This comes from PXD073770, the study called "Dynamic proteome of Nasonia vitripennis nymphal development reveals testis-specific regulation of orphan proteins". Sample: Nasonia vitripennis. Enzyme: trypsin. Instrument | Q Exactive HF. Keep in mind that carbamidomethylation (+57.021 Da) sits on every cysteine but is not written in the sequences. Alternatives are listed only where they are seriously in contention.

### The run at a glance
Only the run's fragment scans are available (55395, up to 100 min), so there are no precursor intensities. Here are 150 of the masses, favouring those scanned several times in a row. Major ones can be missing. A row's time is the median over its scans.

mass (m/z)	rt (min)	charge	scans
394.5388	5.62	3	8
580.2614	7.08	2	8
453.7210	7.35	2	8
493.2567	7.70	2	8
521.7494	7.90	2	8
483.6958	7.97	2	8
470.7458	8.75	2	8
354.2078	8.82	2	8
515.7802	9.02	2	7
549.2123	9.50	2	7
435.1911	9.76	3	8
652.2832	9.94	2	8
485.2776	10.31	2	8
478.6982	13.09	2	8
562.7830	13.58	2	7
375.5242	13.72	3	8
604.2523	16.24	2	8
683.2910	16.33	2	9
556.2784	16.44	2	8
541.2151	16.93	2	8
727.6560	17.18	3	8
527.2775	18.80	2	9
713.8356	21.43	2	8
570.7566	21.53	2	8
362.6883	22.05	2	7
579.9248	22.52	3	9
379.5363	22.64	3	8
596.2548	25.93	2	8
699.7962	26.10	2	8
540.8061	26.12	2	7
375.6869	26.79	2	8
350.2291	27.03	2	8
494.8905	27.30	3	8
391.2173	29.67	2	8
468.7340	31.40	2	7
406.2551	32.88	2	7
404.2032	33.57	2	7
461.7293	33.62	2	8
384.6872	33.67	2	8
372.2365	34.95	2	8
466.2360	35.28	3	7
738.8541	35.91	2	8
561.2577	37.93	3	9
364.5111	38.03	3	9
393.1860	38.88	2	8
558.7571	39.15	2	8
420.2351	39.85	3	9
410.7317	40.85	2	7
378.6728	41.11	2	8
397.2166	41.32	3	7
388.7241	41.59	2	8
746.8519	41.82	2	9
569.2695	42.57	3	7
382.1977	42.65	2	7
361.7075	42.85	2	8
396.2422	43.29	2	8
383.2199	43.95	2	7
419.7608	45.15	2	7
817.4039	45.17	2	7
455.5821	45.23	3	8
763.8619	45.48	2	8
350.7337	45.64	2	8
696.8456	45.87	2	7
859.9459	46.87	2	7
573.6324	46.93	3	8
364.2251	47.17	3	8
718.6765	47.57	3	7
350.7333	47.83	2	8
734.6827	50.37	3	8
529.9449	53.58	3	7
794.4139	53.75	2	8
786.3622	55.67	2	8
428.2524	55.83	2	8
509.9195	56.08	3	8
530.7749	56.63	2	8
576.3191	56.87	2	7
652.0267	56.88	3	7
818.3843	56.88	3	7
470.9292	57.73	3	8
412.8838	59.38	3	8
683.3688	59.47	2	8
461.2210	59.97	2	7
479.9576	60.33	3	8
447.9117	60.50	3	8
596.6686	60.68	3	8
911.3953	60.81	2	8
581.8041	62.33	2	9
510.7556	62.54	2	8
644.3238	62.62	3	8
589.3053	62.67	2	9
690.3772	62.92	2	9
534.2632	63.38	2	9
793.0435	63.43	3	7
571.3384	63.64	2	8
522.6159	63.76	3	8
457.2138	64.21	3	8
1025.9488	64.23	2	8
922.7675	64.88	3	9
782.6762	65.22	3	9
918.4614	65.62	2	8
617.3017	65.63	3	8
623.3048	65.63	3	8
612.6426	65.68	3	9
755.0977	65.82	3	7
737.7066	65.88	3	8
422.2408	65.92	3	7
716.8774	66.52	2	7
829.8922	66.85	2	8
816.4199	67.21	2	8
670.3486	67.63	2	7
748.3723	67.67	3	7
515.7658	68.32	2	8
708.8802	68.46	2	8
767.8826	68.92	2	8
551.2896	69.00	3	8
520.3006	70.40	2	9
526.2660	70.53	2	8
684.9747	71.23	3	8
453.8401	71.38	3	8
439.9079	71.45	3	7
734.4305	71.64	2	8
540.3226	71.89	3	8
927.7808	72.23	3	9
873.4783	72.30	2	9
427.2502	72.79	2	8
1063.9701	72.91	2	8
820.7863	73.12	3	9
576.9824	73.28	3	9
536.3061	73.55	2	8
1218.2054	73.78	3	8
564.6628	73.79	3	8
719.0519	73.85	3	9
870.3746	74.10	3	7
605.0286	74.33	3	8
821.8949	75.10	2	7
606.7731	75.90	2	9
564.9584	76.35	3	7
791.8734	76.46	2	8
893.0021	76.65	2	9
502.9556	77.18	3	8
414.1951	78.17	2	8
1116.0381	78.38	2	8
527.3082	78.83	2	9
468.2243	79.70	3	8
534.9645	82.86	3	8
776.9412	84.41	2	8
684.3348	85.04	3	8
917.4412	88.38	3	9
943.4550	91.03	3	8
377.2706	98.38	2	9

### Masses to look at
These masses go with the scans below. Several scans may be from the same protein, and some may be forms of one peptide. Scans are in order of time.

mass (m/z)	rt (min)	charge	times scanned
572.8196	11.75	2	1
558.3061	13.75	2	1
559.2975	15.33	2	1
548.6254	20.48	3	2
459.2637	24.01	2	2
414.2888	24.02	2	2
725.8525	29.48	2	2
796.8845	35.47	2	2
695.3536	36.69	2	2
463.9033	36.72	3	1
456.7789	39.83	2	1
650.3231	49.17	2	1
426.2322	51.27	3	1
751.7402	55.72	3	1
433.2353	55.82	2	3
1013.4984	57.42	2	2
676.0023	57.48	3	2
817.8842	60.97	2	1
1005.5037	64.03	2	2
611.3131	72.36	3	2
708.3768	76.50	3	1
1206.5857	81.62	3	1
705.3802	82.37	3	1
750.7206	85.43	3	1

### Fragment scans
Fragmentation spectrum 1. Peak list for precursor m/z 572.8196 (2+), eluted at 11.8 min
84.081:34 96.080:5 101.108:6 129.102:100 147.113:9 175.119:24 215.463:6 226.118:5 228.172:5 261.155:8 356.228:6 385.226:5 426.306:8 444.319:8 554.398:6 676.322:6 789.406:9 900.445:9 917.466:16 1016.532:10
Peptide: KVQLANETNK, confident
From: Coiled-coil domain-containing protein 40 (A0A7M7GC86)
What each peak is: 84.08: imm. K-NH3; 101.11: a1; 129.10: y1-H2O; 147.11: y1; 228.17: b2; 261.16: y2; 356.23: b3; 676.32: y6; 789.41: y7; 900.45: y8-NH3; 917.47: y8; 1016.53: y9

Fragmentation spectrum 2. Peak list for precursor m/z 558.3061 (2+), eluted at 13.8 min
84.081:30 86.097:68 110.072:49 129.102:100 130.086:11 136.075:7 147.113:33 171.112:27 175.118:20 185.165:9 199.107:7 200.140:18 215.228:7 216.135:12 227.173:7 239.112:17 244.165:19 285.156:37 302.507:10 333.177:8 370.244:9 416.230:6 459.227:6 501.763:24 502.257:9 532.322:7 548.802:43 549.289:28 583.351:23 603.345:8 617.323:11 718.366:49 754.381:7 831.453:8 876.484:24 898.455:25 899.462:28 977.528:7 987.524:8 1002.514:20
Peptide: IGNIDAEQKK, confident
From: Coiled-coil domain-containing protein 40 (A0A7M7GC86)
What each peak is: 84.08: imm. K-NH3; 86.10: imm. L/I; 129.10: y1-H2O; 130.09: y1-NH3; 147.11: y1; 171.11: b2; 285.16: b3; 416.23: y7 2+; 501.76: y9 2+; 603.35: y5; 718.37: y6; 831.45: y7; 1002.51: y9

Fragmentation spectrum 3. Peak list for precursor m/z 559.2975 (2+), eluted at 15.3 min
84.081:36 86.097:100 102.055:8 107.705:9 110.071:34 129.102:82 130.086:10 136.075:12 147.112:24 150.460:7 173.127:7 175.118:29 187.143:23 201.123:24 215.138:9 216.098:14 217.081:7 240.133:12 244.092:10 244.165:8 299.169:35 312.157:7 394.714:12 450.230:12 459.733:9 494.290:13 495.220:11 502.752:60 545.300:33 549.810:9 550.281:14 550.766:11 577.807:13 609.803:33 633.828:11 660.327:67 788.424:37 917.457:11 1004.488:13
Peptide: ISEKDAAVER, probable
From: Coiled-coil domain-containing protein 40 (A0A7M7GC86)
What each peak is: 84.08: imm. K-NH3; 86.10: imm. L/I; 102.06: imm. E; 173.13: a2; 175.12: y1; 201.12: b2; 217.08: internal SE; 312.16: b3-H2O; 394.71: y7 2+; 450.23: y8-H2O 2+; 502.75: y9 2+; 545.30: y5; 550.28: precursor-H2O 2+; 660.33: y6; 788.42: y7; 917.46: y8; 1004.49: y9

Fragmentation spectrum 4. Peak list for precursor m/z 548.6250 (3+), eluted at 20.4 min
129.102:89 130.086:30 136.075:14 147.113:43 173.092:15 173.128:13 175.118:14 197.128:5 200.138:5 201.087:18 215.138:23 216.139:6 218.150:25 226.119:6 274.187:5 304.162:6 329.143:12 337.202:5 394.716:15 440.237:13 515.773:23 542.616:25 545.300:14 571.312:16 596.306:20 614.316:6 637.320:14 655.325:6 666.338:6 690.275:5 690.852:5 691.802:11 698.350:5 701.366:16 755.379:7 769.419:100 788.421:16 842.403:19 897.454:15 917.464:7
Peptide: ELKNELEDKNNVAK, confident
From: Coiled-coil domain-containing protein 40 (A0A7M7GC86)
What each peak is: 129.10: y1-H2O; 130.09: y1-NH3; 147.11: y1; 200.14: y2-H2O; 215.14: a2; 216.14: a2 isotope; 218.15: y2; 337.20: y6 2+; 394.72: y7 2+; 515.77: y9 2+; 542.62: precursor-H2O 3+; 545.30: y5; 596.31: b5-H2O; 614.32: b5; 637.32: y11 2+; 655.33: b11-H2O 2+; 701.37: y12 2+; 788.42: y7; 917.46: y8

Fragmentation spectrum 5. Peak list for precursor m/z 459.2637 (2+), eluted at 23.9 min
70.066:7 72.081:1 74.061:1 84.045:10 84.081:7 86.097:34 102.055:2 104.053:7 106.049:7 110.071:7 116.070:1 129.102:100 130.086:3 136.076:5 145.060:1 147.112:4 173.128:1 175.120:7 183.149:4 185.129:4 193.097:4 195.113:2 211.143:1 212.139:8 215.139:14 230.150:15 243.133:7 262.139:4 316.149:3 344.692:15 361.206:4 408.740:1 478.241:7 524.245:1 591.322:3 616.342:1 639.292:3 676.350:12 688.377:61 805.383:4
Peptide: unknown

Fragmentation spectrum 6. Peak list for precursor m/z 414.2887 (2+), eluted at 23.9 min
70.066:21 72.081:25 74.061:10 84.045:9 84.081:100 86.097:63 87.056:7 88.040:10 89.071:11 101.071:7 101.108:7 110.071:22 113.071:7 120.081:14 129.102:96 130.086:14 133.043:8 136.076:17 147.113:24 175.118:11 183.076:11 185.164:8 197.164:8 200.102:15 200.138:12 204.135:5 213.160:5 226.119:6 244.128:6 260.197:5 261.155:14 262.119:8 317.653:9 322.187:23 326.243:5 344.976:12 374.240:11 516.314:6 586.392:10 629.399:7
Peptide: KIVILNK, probable
From: Coiled-coil domain-containing protein 40 (A0A7M7GC86)
What each peak is: 72.08: imm. V; 84.08: imm. K-NH3; 86.10: imm. L/I; 87.06: imm. N; 101.11: a1; 129.10: y1-H2O; 130.09: y1-NH3; 147.11: y1; 244.13: y2-NH3; 261.16: y2; 326.24: internal IVI; 374.24: y3; 586.39: y5

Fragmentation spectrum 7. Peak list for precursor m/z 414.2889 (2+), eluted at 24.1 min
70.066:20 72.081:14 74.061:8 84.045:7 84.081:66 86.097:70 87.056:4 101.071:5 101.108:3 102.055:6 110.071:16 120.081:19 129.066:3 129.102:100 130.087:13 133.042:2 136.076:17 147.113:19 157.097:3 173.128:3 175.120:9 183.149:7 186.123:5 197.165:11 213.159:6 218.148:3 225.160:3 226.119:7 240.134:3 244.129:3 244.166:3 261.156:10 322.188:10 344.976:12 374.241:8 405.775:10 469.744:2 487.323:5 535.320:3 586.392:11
The same precursor as scan 6 and at about the same time. Shared peaks include that scan's y1, y2, y3 and y5.
Peptide: KIVILNK, confident
From: Coiled-coil domain-containing protein 40 (A0A7M7GC86)
What each peak is: 72.08: imm. V; 84.08: imm. K-NH3; 86.10: imm. L/I; 87.06: imm. N; 101.11: a1; 129.10: y1-H2O; 130.09: y1-NH3; 147.11: y1; 225.16: b2-NH3; 244.13: y2-NH3; 244.17: y4 2+; 261.16: y2; 374.24: y3; 405.78: precursor-NH3 2+; 487.32: y4; 586.39: y5

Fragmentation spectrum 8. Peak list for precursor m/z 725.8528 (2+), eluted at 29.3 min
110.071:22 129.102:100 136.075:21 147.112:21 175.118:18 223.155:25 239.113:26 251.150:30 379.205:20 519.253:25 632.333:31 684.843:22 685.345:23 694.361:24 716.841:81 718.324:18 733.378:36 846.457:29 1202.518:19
Peptide: QQNSM(+15.99)LTLSEQR, probable
From: Coiled-coil domain-containing protein 40 (A0A7M7GC86)
What each peak is: 175.12: y1; 239.11: b2-H2O; 519.25: y4; 632.33: y5; 716.84: precursor-H2O 2+; 718.32: b6; 733.38: y6; 846.46: y7

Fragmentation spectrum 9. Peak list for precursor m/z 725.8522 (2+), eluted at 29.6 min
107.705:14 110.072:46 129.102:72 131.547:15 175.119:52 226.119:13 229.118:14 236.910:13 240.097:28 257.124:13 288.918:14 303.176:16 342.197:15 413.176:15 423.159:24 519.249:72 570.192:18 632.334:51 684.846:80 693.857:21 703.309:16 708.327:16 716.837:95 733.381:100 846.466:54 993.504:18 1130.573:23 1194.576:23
The same precursor as scan 8 and at about the same time. The peaks in common include scan 8's y1, y4, y5, y6 and y7.
Peptide: QQNSM(+15.99)LTLSEQR, confident
From: Coiled-coil domain-containing protein 40 (A0A7M7GC86)
What each peak is: 175.12: y1; 240.10: b2-NH3; 257.12: b2; 303.18: y2; 519.25: y4; 632.33: y5; 716.84: precursor-H2O 2+; 733.38: y6; 846.47: y7; 993.50: y8; 1130.57: y10-CH4SO; 1194.58: y10

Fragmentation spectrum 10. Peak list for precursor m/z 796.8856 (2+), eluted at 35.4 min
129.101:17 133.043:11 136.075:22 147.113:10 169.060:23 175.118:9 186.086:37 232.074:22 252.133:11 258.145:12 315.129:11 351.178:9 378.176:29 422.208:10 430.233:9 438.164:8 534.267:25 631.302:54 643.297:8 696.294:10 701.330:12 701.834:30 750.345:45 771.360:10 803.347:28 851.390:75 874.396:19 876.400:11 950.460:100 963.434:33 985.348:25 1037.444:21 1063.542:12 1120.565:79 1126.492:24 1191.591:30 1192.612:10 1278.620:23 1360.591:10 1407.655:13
Peptide: GQESAGIVTSEGVCAK, confident
From: Amidophosphoribosyltransferase (100122121, A0A7M7HC93)
What each peak is: 129.10: y1-H2O; 133.04: imm. C(cam); 147.11: y1; 169.06: b2-NH3; 186.09: b2; 232.07: internal CA; 315.13: b3; 378.18: y3; 534.27: y5; 631.30: y13-NH3 2+; 643.30: b7; 750.35: y7; 851.39: y8; 950.46: y9; 1063.54: y10; 1120.57: y11; 1191.59: y12; 1278.62: y13; 1407.66: y14

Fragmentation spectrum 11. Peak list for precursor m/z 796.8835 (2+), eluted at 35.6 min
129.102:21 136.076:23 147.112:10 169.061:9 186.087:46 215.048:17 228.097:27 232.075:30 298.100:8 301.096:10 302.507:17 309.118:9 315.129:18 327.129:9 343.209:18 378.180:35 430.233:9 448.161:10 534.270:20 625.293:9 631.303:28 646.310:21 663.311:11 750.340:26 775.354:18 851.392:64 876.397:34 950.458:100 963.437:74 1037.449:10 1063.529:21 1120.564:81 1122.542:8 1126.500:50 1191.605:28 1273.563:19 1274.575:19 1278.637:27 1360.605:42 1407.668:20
Same precursor as scan 10 and at about the same time. The peaks in common include that scan's y5, y7, y8, y9, y11, y12, y13 and y14.
Peptide: GQESAGIVTSEGVCAK, confident
From: Amidophosphoribosyltransferase (100122121, A0A7M7HC93)
What each peak is: 129.10: y1-H2O; 147.11: y1; 169.06: b2-NH3; 186.09: b2; 232.08: internal CA; 298.10: b3-NH3; 315.13: b3; 378.18: y3; 534.27: y5; 625.29: b7-H2O; 631.30: y13-NH3 2+; 663.31: y6; 750.34: y7; 851.39: y8; 950.46: y9; 1120.56: y11; 1191.61: y12; 1278.64: y13; 1407.67: y14

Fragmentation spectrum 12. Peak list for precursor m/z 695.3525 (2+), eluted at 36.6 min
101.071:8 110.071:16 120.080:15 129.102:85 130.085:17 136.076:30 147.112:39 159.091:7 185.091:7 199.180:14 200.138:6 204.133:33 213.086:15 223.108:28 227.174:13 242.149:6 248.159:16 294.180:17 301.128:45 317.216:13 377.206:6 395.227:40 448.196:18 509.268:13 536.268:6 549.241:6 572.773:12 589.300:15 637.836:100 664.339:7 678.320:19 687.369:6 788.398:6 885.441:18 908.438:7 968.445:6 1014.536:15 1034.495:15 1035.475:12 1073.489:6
Peptide: DPYGNRPLCIGK, confident
From: Amidophosphoribosyltransferase (100122121, A0A7M7HC93)
What each peak is: 129.10: y1-H2O; 130.09: y1-NH3; 136.08: imm. Y; 147.11: y1; 185.09: a2; 204.13: y2; 213.09: b2; 317.22: y3; 589.30: y10 2+; 637.84: y11 2+; 1014.54: y9; 1073.49: b9

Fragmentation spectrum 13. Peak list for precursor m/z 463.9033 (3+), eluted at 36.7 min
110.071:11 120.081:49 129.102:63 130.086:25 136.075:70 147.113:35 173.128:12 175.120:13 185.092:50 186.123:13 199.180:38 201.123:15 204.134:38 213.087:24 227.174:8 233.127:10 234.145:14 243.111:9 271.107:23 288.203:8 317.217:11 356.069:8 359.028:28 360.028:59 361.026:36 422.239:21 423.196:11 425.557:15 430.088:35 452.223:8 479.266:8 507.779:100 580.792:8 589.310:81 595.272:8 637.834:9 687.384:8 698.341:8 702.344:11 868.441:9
The same neutral mass as scan 12, at another charge and at about the same time. Recurring here: scan 12's b2, y1, y2, y3, y10 2+ and y11 2+.
Peptide: DPYGNRPLCIGK, confident
From: Amidophosphoribosyltransferase (100122121, A0A7M7HC93)
What each peak is: 129.10: y1-H2O; 130.09: y1-NH3; 136.08: imm. Y; 147.11: y1; 185.09: a2; 186.12: y2-H2O; 204.13: y2; 213.09: b2; 317.22: y3; 425.56: y11 3+; 479.27: y8 2+; 507.78: y9 2+; 580.79: y10-NH3 2+; 589.31: y10 2+; 637.83: y11 2+; 687.38: y6

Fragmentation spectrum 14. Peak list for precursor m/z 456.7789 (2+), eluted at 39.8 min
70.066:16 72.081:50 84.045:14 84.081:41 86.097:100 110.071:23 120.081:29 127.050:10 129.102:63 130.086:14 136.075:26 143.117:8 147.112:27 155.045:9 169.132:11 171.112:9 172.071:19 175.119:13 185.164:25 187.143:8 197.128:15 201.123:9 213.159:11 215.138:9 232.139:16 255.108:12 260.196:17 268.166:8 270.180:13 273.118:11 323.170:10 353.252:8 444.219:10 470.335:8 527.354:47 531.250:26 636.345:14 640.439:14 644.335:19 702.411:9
Peptide: GNTIGPIIK, confident
From: Amidophosphoribosyltransferase (100122121, A0A7M7HC93)
What each peak is: 70.07: imm. P; 84.08: imm. K-NH3; 86.10: imm. L/I; 129.10: y1-H2O; 130.09: y1-NH3; 147.11: y1; 155.05: b2-NH3; 172.07: b2; 255.11: b3-H2O; 260.20: y2; 268.17: internal IGP; 273.12: b3; 470.34: y4; 527.35: y5; 640.44: y6

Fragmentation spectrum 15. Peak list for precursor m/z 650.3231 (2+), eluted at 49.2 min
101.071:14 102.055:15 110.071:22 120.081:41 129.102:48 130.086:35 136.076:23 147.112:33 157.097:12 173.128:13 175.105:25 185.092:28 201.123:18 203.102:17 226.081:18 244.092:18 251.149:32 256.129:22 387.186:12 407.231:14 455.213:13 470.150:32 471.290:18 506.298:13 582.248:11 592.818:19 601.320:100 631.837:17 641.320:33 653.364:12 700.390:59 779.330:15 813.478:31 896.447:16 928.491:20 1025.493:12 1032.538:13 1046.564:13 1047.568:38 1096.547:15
Peptide: QNEDIVPDIEK, probable
From: Coiled-coil domain-containing protein 40 (A0A7M7GC86)
What each peak is: 101.07: a1; 102.06: imm. E; 129.10: y1-H2O; 130.09: y1-NH3; 147.11: y1; 226.08: b2-NH3; 244.09: internal NE; 455.21: internal PDIE; 470.15: b4-NH3; 582.25: b5-H2O; 601.32: y5; 641.32: precursor-H2O 2+; 700.39: y6; 813.48: y7; 928.49: y8

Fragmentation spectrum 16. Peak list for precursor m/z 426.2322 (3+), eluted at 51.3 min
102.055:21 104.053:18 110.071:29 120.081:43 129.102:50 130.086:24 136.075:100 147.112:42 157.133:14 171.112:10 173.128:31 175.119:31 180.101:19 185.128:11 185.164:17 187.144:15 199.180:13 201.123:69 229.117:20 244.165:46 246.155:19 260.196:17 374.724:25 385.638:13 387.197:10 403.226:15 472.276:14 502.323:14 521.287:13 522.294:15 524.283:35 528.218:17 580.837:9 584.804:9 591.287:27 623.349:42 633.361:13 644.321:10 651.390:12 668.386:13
Peptide: SLKDAEMELIK, confident
From: Coiled-coil domain-containing protein 40 (A0A7M7GC86)
What each peak is: 102.06: imm. E; 104.05: imm. M; 129.10: y1-H2O; 130.09: y1-NH3; 147.11: y1; 173.13: a2; 187.14: y3 2+; 201.12: b2; 260.20: y2; 502.32: y4; 633.36: y5; 644.32: b6

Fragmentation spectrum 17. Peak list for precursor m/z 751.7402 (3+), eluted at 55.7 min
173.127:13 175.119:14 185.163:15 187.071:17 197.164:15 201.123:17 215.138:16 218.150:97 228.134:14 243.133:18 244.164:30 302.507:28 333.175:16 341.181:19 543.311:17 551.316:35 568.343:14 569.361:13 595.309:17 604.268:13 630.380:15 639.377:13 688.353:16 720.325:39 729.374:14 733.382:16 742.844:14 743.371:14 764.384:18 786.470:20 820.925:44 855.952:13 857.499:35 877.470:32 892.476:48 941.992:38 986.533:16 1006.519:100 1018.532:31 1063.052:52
Peptide: KIEEILAVTNREEANPLDAK, probable
From: Coiled-coil domain-containing protein 40 (A0A7M7GC86)
What each peak is: 187.07: internal DA; 201.12: y2-NH3; 215.14: internal IE-CO; 218.15: y2; 243.13: internal IE; 333.18: y3; 543.31: y5; 764.38: y14 2+; 820.93: y15 2+; 855.95: b15 2+; 877.47: y16 2+; 941.99: y17 2+; 1006.52: y18 2+; 1018.53: b18 2+; 1063.05: y19 2+

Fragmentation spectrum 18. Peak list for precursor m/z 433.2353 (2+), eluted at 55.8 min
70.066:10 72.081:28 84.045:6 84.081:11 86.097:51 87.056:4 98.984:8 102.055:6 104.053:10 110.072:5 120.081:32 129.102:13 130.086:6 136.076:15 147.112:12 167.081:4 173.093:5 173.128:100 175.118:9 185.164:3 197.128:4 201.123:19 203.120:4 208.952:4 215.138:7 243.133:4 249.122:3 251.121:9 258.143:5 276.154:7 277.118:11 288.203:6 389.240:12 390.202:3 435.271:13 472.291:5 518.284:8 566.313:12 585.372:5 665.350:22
Peptide: SLFELEK, probable; or SIFELEK, unlikely
From: Coiled-coil domain-containing protein 40 (A0A7M7GC86)
What each peak is for the leading candidate: 84.05: imm. E-H2O; 84.08: imm. K-NH3; 86.10: imm. L/I; 102.06: imm. E; 120.08: imm. F; 129.10: y1-H2O; 130.09: y1-NH3; 147.11: y1; 173.13: a2; 201.12: b2; 215.14: internal EL-CO; 243.13: internal EL; 249.12: internal FE-CO; 258.14: y2-H2O; 276.15: y2; 277.12: internal FE; 389.24: y3; 390.20: internal LFE; 518.28: y4; 665.35: y5

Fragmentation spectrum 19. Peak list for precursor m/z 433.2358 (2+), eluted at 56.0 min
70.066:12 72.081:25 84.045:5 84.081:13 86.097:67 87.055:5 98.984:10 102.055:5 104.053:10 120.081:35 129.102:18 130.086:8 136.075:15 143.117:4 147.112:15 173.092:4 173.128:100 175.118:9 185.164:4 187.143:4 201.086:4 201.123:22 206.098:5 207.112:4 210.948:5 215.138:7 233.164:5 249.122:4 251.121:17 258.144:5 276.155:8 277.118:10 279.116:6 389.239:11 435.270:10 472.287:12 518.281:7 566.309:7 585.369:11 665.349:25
Same precursor as scan 18 and at about the same time. Shared peaks include that scan's b2, y1, y2, y3, y4 and y5.
Peptide: SLFELEK, probable; or SIFELEK, unlikely
From: Coiled-coil domain-containing protein 40 (A0A7M7GC86)
What each peak is for the leading candidate: 84.05: imm. E-H2O; 84.08: imm. K-NH3; 86.10: imm. L/I; 102.06: imm. E; 120.08: imm. F; 129.10: y1-H2O; 130.09: y1-NH3; 147.11: y1; 173.13: a2; 201.12: b2; 249.12: internal FE-CO; 258.14: y2-H2O; 276.16: y2; 277.12: internal FE; 389.24: y3; 518.28: y4; 665.35: y5

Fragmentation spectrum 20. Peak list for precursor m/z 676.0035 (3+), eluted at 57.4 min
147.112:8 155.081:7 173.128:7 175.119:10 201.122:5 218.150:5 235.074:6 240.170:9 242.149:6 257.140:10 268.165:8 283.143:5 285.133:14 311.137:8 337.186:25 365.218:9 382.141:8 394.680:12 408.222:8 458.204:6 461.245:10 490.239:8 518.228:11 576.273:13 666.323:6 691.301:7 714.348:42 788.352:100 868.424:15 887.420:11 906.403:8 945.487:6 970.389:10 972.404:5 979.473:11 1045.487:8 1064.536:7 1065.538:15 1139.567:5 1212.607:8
Peptide: LM(+15.99)QEPVPGISAVPDDTNAR, confident
From: UBC core domain-containing protein (100115951, A0A7M7TBU3)
What each peak is: 155.08: internal PG; 173.13: internal IS-CO; 175.12: y1; 201.12: internal IS; 268.17: internal PGI; 394.68: y7 2+; 461.25: y4; 518.23: b4; 576.27: y5; 691.30: y6; 714.35: b6; 788.35: y7; 868.42: b8; 887.42: y8; 1045.49: y10; 1139.57: b11

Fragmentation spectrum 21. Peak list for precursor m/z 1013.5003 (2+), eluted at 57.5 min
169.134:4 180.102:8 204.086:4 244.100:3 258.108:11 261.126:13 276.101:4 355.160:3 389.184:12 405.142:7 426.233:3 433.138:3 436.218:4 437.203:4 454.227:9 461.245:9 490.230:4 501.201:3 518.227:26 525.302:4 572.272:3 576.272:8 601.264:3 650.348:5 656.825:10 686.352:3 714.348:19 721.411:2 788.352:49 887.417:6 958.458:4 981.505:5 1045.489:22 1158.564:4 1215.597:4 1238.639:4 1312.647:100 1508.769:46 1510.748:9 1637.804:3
The same neutral mass as scan 20, in a different charge state and at about the same time. Shared peaks include that scan's b4, b6, y4, y5, y7, y8 and y10.
Peptide: LM(+15.99)QEPVPGISAVPDDTNAR, confident
From: UBC core domain-containing protein (100115951, A0A7M7TBU3)
What each peak is: 258.11: internal QE; 261.13: b2; 276.10: internal M(+15.99)Q; 355.16: internal QEP; 389.18: b3; 405.14: internal M(+15.99)QE; 426.23: internal PGISA; 454.23: b4-CH4SO; 461.25: y4; 490.23: a4; 501.20: b4-NH3; 518.23: b4; 525.30: internal PGISAV; 576.27: y5; 650.35: b6-CH4SO; 656.83: y13 2+; 686.35: a6; 714.35: b6; 788.35: y7; 887.42: y8; 958.46: y9; 981.51: b9; 1045.49: y10; 1158.56: y11; 1215.60: y12; 1238.64: b12; 1312.65: y13; 1508.77: y15; 1637.80: y16

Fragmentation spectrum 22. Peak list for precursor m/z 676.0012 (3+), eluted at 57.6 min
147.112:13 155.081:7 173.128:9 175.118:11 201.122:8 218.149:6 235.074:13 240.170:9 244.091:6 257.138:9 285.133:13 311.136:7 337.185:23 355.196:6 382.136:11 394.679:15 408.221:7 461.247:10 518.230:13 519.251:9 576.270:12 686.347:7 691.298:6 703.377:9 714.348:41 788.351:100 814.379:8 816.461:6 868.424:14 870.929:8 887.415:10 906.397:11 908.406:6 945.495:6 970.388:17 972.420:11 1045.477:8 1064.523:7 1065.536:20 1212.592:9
Same neutral mass as scan 21, at another charge and at about the same time. Recurring here: that scan's b4, b6, y4, y5, y7, y8 and y10.
Peptide: LM(+15.99)QEPVPGISAVPDDTNAR, confident
From: UBC core domain-containing protein (100115951, A0A7M7TBU3)
What each peak is: 155.08: internal PG; 173.13: internal IS-CO; 175.12: y1; 201.12: internal IS; 355.20: internal PGIS; 394.68: y7 2+; 461.25: y4; 518.23: b4; 576.27: y5; 686.35: a6; 691.30: y6; 714.35: b6; 788.35: y7; 868.42: b8; 887.42: y8; 1045.48: y10

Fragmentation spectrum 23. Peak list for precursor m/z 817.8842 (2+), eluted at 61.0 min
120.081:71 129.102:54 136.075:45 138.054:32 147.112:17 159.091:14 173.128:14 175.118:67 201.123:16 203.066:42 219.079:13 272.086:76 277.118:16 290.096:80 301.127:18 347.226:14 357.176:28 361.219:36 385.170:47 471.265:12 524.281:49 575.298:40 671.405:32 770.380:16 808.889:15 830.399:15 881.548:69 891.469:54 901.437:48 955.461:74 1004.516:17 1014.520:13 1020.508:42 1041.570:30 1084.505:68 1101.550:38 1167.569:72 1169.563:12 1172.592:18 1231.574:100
Peptide: SDSIFEGQM(+15.99)VYSVR selected as M+1, confident
From: Amidophosphoribosyltransferase (100122121, A0A7M7HC93)
What each peak is: 120.08: imm. F; 136.08: imm. Y; 173.13: internal SI-CO; 175.12: y1; 201.12: internal SI; 203.07: b2; 272.09: b3-H2O; 277.12: internal FE; 290.10: b3; 361.22: y3; 385.17: b4-H2O; 524.28: y4; 770.38: y6; 891.47: y8-CH4SO; 955.46: y8; 1020.51: y9-CH4SO; 1084.51: y9; 1167.57: y10-CH4SO; 1231.57: y10

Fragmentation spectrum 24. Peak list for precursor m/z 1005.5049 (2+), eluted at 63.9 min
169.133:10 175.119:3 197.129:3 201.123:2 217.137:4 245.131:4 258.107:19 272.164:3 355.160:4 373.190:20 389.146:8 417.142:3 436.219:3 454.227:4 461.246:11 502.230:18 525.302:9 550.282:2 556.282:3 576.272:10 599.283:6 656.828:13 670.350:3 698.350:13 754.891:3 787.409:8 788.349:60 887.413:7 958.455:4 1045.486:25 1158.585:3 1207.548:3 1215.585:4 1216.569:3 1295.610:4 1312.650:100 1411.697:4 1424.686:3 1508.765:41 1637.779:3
Against scan 22, this peptide measures about 15.99 Da lighter. Recurring here: that scan's y1, y4, y5, y7, y8 and y10. Shifted by that mass: scan 22's b6 to 698.35.
Peptide: LMQEPVPGISAVPDDTNAR, confident
From: UBC core domain-containing protein (100115951, A0A7M7TBU3)
What each peak is: 169.13: internal PV-CO; 175.12: y1; 197.13: internal PV; 201.12: internal IS; 217.14: a2; 245.13: b2; 258.11: internal QE; 355.16: internal QEP; 373.19: b3; 389.15: internal MQE; 454.23: internal QEPV; 461.25: y4; 502.23: b4; 525.30: internal PGISAV; 576.27: y5; 599.28: b5; 656.83: y13 2+; 698.35: b6; 754.89: y15 2+; 788.35: y7; 887.41: y8; 958.46: y9; 1045.49: y10; 1158.59: y11; 1215.59: y12; 1295.61: y13-NH3; 1312.65: y13; 1411.70: y14; 1508.77: y15

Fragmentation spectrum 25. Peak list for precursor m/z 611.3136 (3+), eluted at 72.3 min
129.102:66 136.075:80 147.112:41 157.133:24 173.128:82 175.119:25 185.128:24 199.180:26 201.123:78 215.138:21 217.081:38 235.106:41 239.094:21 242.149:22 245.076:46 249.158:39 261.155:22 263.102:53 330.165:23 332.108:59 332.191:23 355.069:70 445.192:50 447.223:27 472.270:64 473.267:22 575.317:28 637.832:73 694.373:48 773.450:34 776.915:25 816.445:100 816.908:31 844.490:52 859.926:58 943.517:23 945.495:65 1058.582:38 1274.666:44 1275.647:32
Peptide: LSDEISELEGAIKDANK, confident
From: Coiled-coil domain-containing protein 40 (A0A7M7GC86)
What each peak is: 129.10: y1-H2O; 147.11: y1; 157.13: internal AI-CO; 173.13: a2; 185.13: internal AI; 201.12: b2; 217.08: internal SE; 242.15: internal GAI; 245.08: internal DE; 261.16: y2; 330.17: internal EIS; 332.11: internal SDE; 332.19: y3; 445.19: b4; 447.22: y4; 575.32: y5; 637.83: y12 2+; 694.37: y13 2+; 816.45: y8; 859.93: y16 2+; 945.50: y9; 1058.58: y10; 1274.67: y12

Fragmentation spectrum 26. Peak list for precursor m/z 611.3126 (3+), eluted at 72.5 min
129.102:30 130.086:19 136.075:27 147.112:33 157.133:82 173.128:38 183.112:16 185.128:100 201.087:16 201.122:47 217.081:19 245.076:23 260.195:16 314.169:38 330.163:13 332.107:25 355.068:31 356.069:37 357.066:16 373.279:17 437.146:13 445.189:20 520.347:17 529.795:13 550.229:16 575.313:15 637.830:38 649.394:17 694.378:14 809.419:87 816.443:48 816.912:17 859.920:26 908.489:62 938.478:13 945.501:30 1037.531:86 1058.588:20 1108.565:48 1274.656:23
The same precursor as scan 25 and at about the same time. Recurring here: that scan's y5, y8, y9, y10, y12, y12 2+, y13 2+ and y16 2+.
Peptide: LSDEISELEGAIKDANK, confident
From: Coiled-coil domain-containing protein 40 (A0A7M7GC86)
What each peak is: 129.10: y1-H2O; 130.09: y1-NH3; 147.11: y1; 173.13: a2; 183.11: b2-H2O; 201.12: b2; 330.16: internal EIS; 332.11: internal SDE; 445.19: b4; 529.80: y10 2+; 575.31: y5; 637.83: y12 2+; 694.38: y13 2+; 816.44: y8; 859.92: y16 2+; 945.50: y9; 1058.59: y10; 1274.66: y12
Probably mixed in: LAEVCEFLIK (2+, m/z 611.33): 185.13: b2; 260.20: y2; 314.17: b3; 373.28: y3; 520.35: y4; 649.39: y5; 809.42: y6; 908.49: y7; 1037.53: y8; 1108.57: y9

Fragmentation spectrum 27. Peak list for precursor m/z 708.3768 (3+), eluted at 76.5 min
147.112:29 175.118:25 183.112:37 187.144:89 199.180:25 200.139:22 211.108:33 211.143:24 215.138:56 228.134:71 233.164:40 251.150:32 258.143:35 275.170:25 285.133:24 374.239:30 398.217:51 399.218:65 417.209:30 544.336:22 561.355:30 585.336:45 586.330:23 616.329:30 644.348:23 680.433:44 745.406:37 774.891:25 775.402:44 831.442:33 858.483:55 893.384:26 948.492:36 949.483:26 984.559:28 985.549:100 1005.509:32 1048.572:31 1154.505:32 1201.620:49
Peptide: LNSFIENEKFDLEAVVQK, probable
From: Coiled-coil domain-containing protein 40 (A0A7M7GC86)
What each peak is: 147.11: y1; 200.14: a2; 211.11: b2-NH3; 228.13: b2; 258.14: y2-NH3; 275.17: y2; 374.24: y3; 544.34: y5; 644.35: y11-H2O 2+; 774.89: y13 2+; 831.44: y14 2+; 948.49: y16 2+; 1005.51: y17 2+; 1048.57: y9

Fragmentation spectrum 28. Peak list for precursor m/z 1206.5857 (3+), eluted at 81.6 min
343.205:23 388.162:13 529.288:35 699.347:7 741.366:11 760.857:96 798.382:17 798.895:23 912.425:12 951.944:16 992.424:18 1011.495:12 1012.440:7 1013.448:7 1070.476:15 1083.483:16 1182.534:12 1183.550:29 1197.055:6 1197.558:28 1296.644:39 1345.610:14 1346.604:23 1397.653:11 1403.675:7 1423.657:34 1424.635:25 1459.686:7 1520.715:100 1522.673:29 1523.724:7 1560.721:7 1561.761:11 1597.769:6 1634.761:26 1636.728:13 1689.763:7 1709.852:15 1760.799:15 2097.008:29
Peptide: GVGLSTHSDSELITQALCLNPPEGEVNGPDWPAR selected as M+1, probable
From: Amidophosphoribosyltransferase (100122121, A0A7M7HC93)
What each peak is: 343.21: y3; 388.16: internal CLN; 529.29: y4; 699.35: b14 2+; 741.37: y6; 760.86: y14 2+; 798.38: y7; 798.90: b16 2+; 912.43: y8; 1011.50: y9; 1070.48: b11; 1183.55: b12; 1197.56: y11; 1296.64: b13; 1423.66: y13; 1520.72: y14; 1634.76: y15; 1709.85: b17; 2097.01: b20

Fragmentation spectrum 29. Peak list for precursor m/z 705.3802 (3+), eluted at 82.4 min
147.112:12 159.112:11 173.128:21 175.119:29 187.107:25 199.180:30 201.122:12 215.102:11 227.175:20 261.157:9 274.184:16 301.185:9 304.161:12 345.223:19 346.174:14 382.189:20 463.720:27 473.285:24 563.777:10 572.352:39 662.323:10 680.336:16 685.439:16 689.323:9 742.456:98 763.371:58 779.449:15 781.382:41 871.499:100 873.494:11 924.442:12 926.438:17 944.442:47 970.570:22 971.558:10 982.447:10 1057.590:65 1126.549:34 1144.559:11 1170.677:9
Peptide: HVGADSLTYLSVEGLVQAVR, confident
From: Amidophosphoribosyltransferase (100122121, A0A7M7HC93)
What each peak is: 159.11: internal SV-CO; 173.13: internal SL-CO; 175.12: y1; 187.11: internal SV; 201.12: internal SL; 274.18: y2; 345.22: y3; 382.19: b8-H2O 2+; 463.72: b9-H2O 2+; 473.29: y4; 563.78: b11-H2O 2+; 572.35: y5; 662.32: b7-H2O; 680.34: b7; 685.44: y6; 742.46: y7; 763.37: b8-H2O; 781.38: b8; 871.50: y8; 926.44: b9-H2O; 944.44: b9; 970.57: y9; 1057.59: y10; 1126.55: b11-H2O; 1144.56: b11; 1170.68: y11

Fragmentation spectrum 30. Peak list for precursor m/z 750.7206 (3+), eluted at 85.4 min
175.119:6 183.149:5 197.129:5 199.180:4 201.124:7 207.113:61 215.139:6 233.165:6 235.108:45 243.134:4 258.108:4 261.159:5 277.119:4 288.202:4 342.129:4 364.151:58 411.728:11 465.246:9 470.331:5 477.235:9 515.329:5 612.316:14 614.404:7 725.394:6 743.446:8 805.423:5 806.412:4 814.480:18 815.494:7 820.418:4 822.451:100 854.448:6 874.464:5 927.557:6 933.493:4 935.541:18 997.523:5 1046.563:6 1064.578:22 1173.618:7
Peptide: QETALENYKDMLAEVINLR, probable
From: Coiled-coil domain-containing protein 40 (A0A7M7GC86)
What each peak is: 175.12: y1; 258.11: b2; 288.20: y2; 342.13: b3-NH3; 515.33: y4; 614.40: y5; 743.45: y6; 814.48: y7; 854.45: y14 2+; 927.56: y8; 1173.62: y10

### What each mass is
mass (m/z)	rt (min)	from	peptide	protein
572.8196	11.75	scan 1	KVQLANETNK	Coiled-coil domain-containing protein 40 (A0A7M7GC86)
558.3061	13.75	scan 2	IGNIDAEQKK	Coiled-coil domain-containing protein 40 (A0A7M7GC86)
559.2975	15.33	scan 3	ISEKDAAVER	Coiled-coil domain-containing protein 40 (A0A7M7GC86)
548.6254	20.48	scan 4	ELKNELEDKNNVAK	Coiled-coil domain-containing protein 40 (A0A7M7GC86)
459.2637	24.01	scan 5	unknown	-
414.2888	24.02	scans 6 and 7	KIVILNK	Coiled-coil domain-containing protein 40 (A0A7M7GC86)
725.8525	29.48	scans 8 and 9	QQNSM(+15.99)LTLSEQR	Coiled-coil domain-containing protein 40 (A0A7M7GC86)
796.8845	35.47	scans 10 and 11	GQESAGIVTSEGVCAK	Amidophosphoribosyltransferase (A0A7M7HC93)
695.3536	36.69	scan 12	DPYGNRPLCIGK	Amidophosphoribosyltransferase (A0A7M7HC93)
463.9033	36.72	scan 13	DPYGNRPLCIGK	Amidophosphoribosyltransferase (A0A7M7HC93)
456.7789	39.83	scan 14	GNTIGPIIK	Amidophosphoribosyltransferase (A0A7M7HC93)
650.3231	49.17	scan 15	QNEDIVPDIEK	Coiled-coil domain-containing protein 40 (A0A7M7GC86)
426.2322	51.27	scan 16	SLKDAEMELIK	Coiled-coil domain-containing protein 40 (A0A7M7GC86)
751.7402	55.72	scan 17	KIEEILAVTNREEANPLDAK	Coiled-coil domain-containing protein 40 (A0A7M7GC86)
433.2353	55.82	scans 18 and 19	SLFELEK	Coiled-coil domain-containing protein 40 (A0A7M7GC86)
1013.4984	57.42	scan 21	LM(+15.99)QEPVPGISAVPDDTNAR	UBC core domain-containing protein (A0A7M7TBU3)
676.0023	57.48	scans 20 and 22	LM(+15.99)QEPVPGISAVPDDTNAR	UBC core domain-containing protein (A0A7M7TBU3)
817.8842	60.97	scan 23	SDSIFEGQM(+15.99)VYSVR selected as M+1	Amidophosphoribosyltransferase (A0A7M7HC93)
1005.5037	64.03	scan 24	LMQEPVPGISAVPDDTNAR	UBC core domain-containing protein (A0A7M7TBU3)
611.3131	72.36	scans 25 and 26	LSDEISELEGAIKDANK	Coiled-coil domain-containing protein 40 (A0A7M7GC86)
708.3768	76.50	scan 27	LNSFIENEKFDLEAVVQK	Coiled-coil domain-containing protein 40 (A0A7M7GC86)
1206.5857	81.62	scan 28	GVGLSTHSDSELITQALCLNPPEGEVNGPDWPAR selected as M+1	Amidophosphoribosyltransferase (A0A7M7HC93)
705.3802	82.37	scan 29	HVGADSLTYLSVEGLVQAVR	Amidophosphoribosyltransferase (A0A7M7HC93)
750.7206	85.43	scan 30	QETALENYKDMLAEVINLR	Coiled-coil domain-containing protein 40 (A0A7M7GC86)

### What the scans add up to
- Scans 1, 2, 3, 4, 6, 7, 8, 9, 15, 16, 17, 18, 19, 25, 26, 27 and 30: 13 peptides of Coiled-coil domain-containing protein 40 (A0A7M7GC86). These scans cover residues 76-92, 111-129, 191-200, 447-471, 499-525, 550-561, 622-635, 641-651, 683-692, 789-798 and 812-822 of its 908 residues.
- Scans 10, 11, 12, 13, 14, 23, 28 and 29: 6 peptides of Amidophosphoribosyltransferase (100122121, A0A7M7HC93). These scans cover residues 87-102, 181-214, 241-252, 333-346, 438-446 and 494-513 of its 545 residues.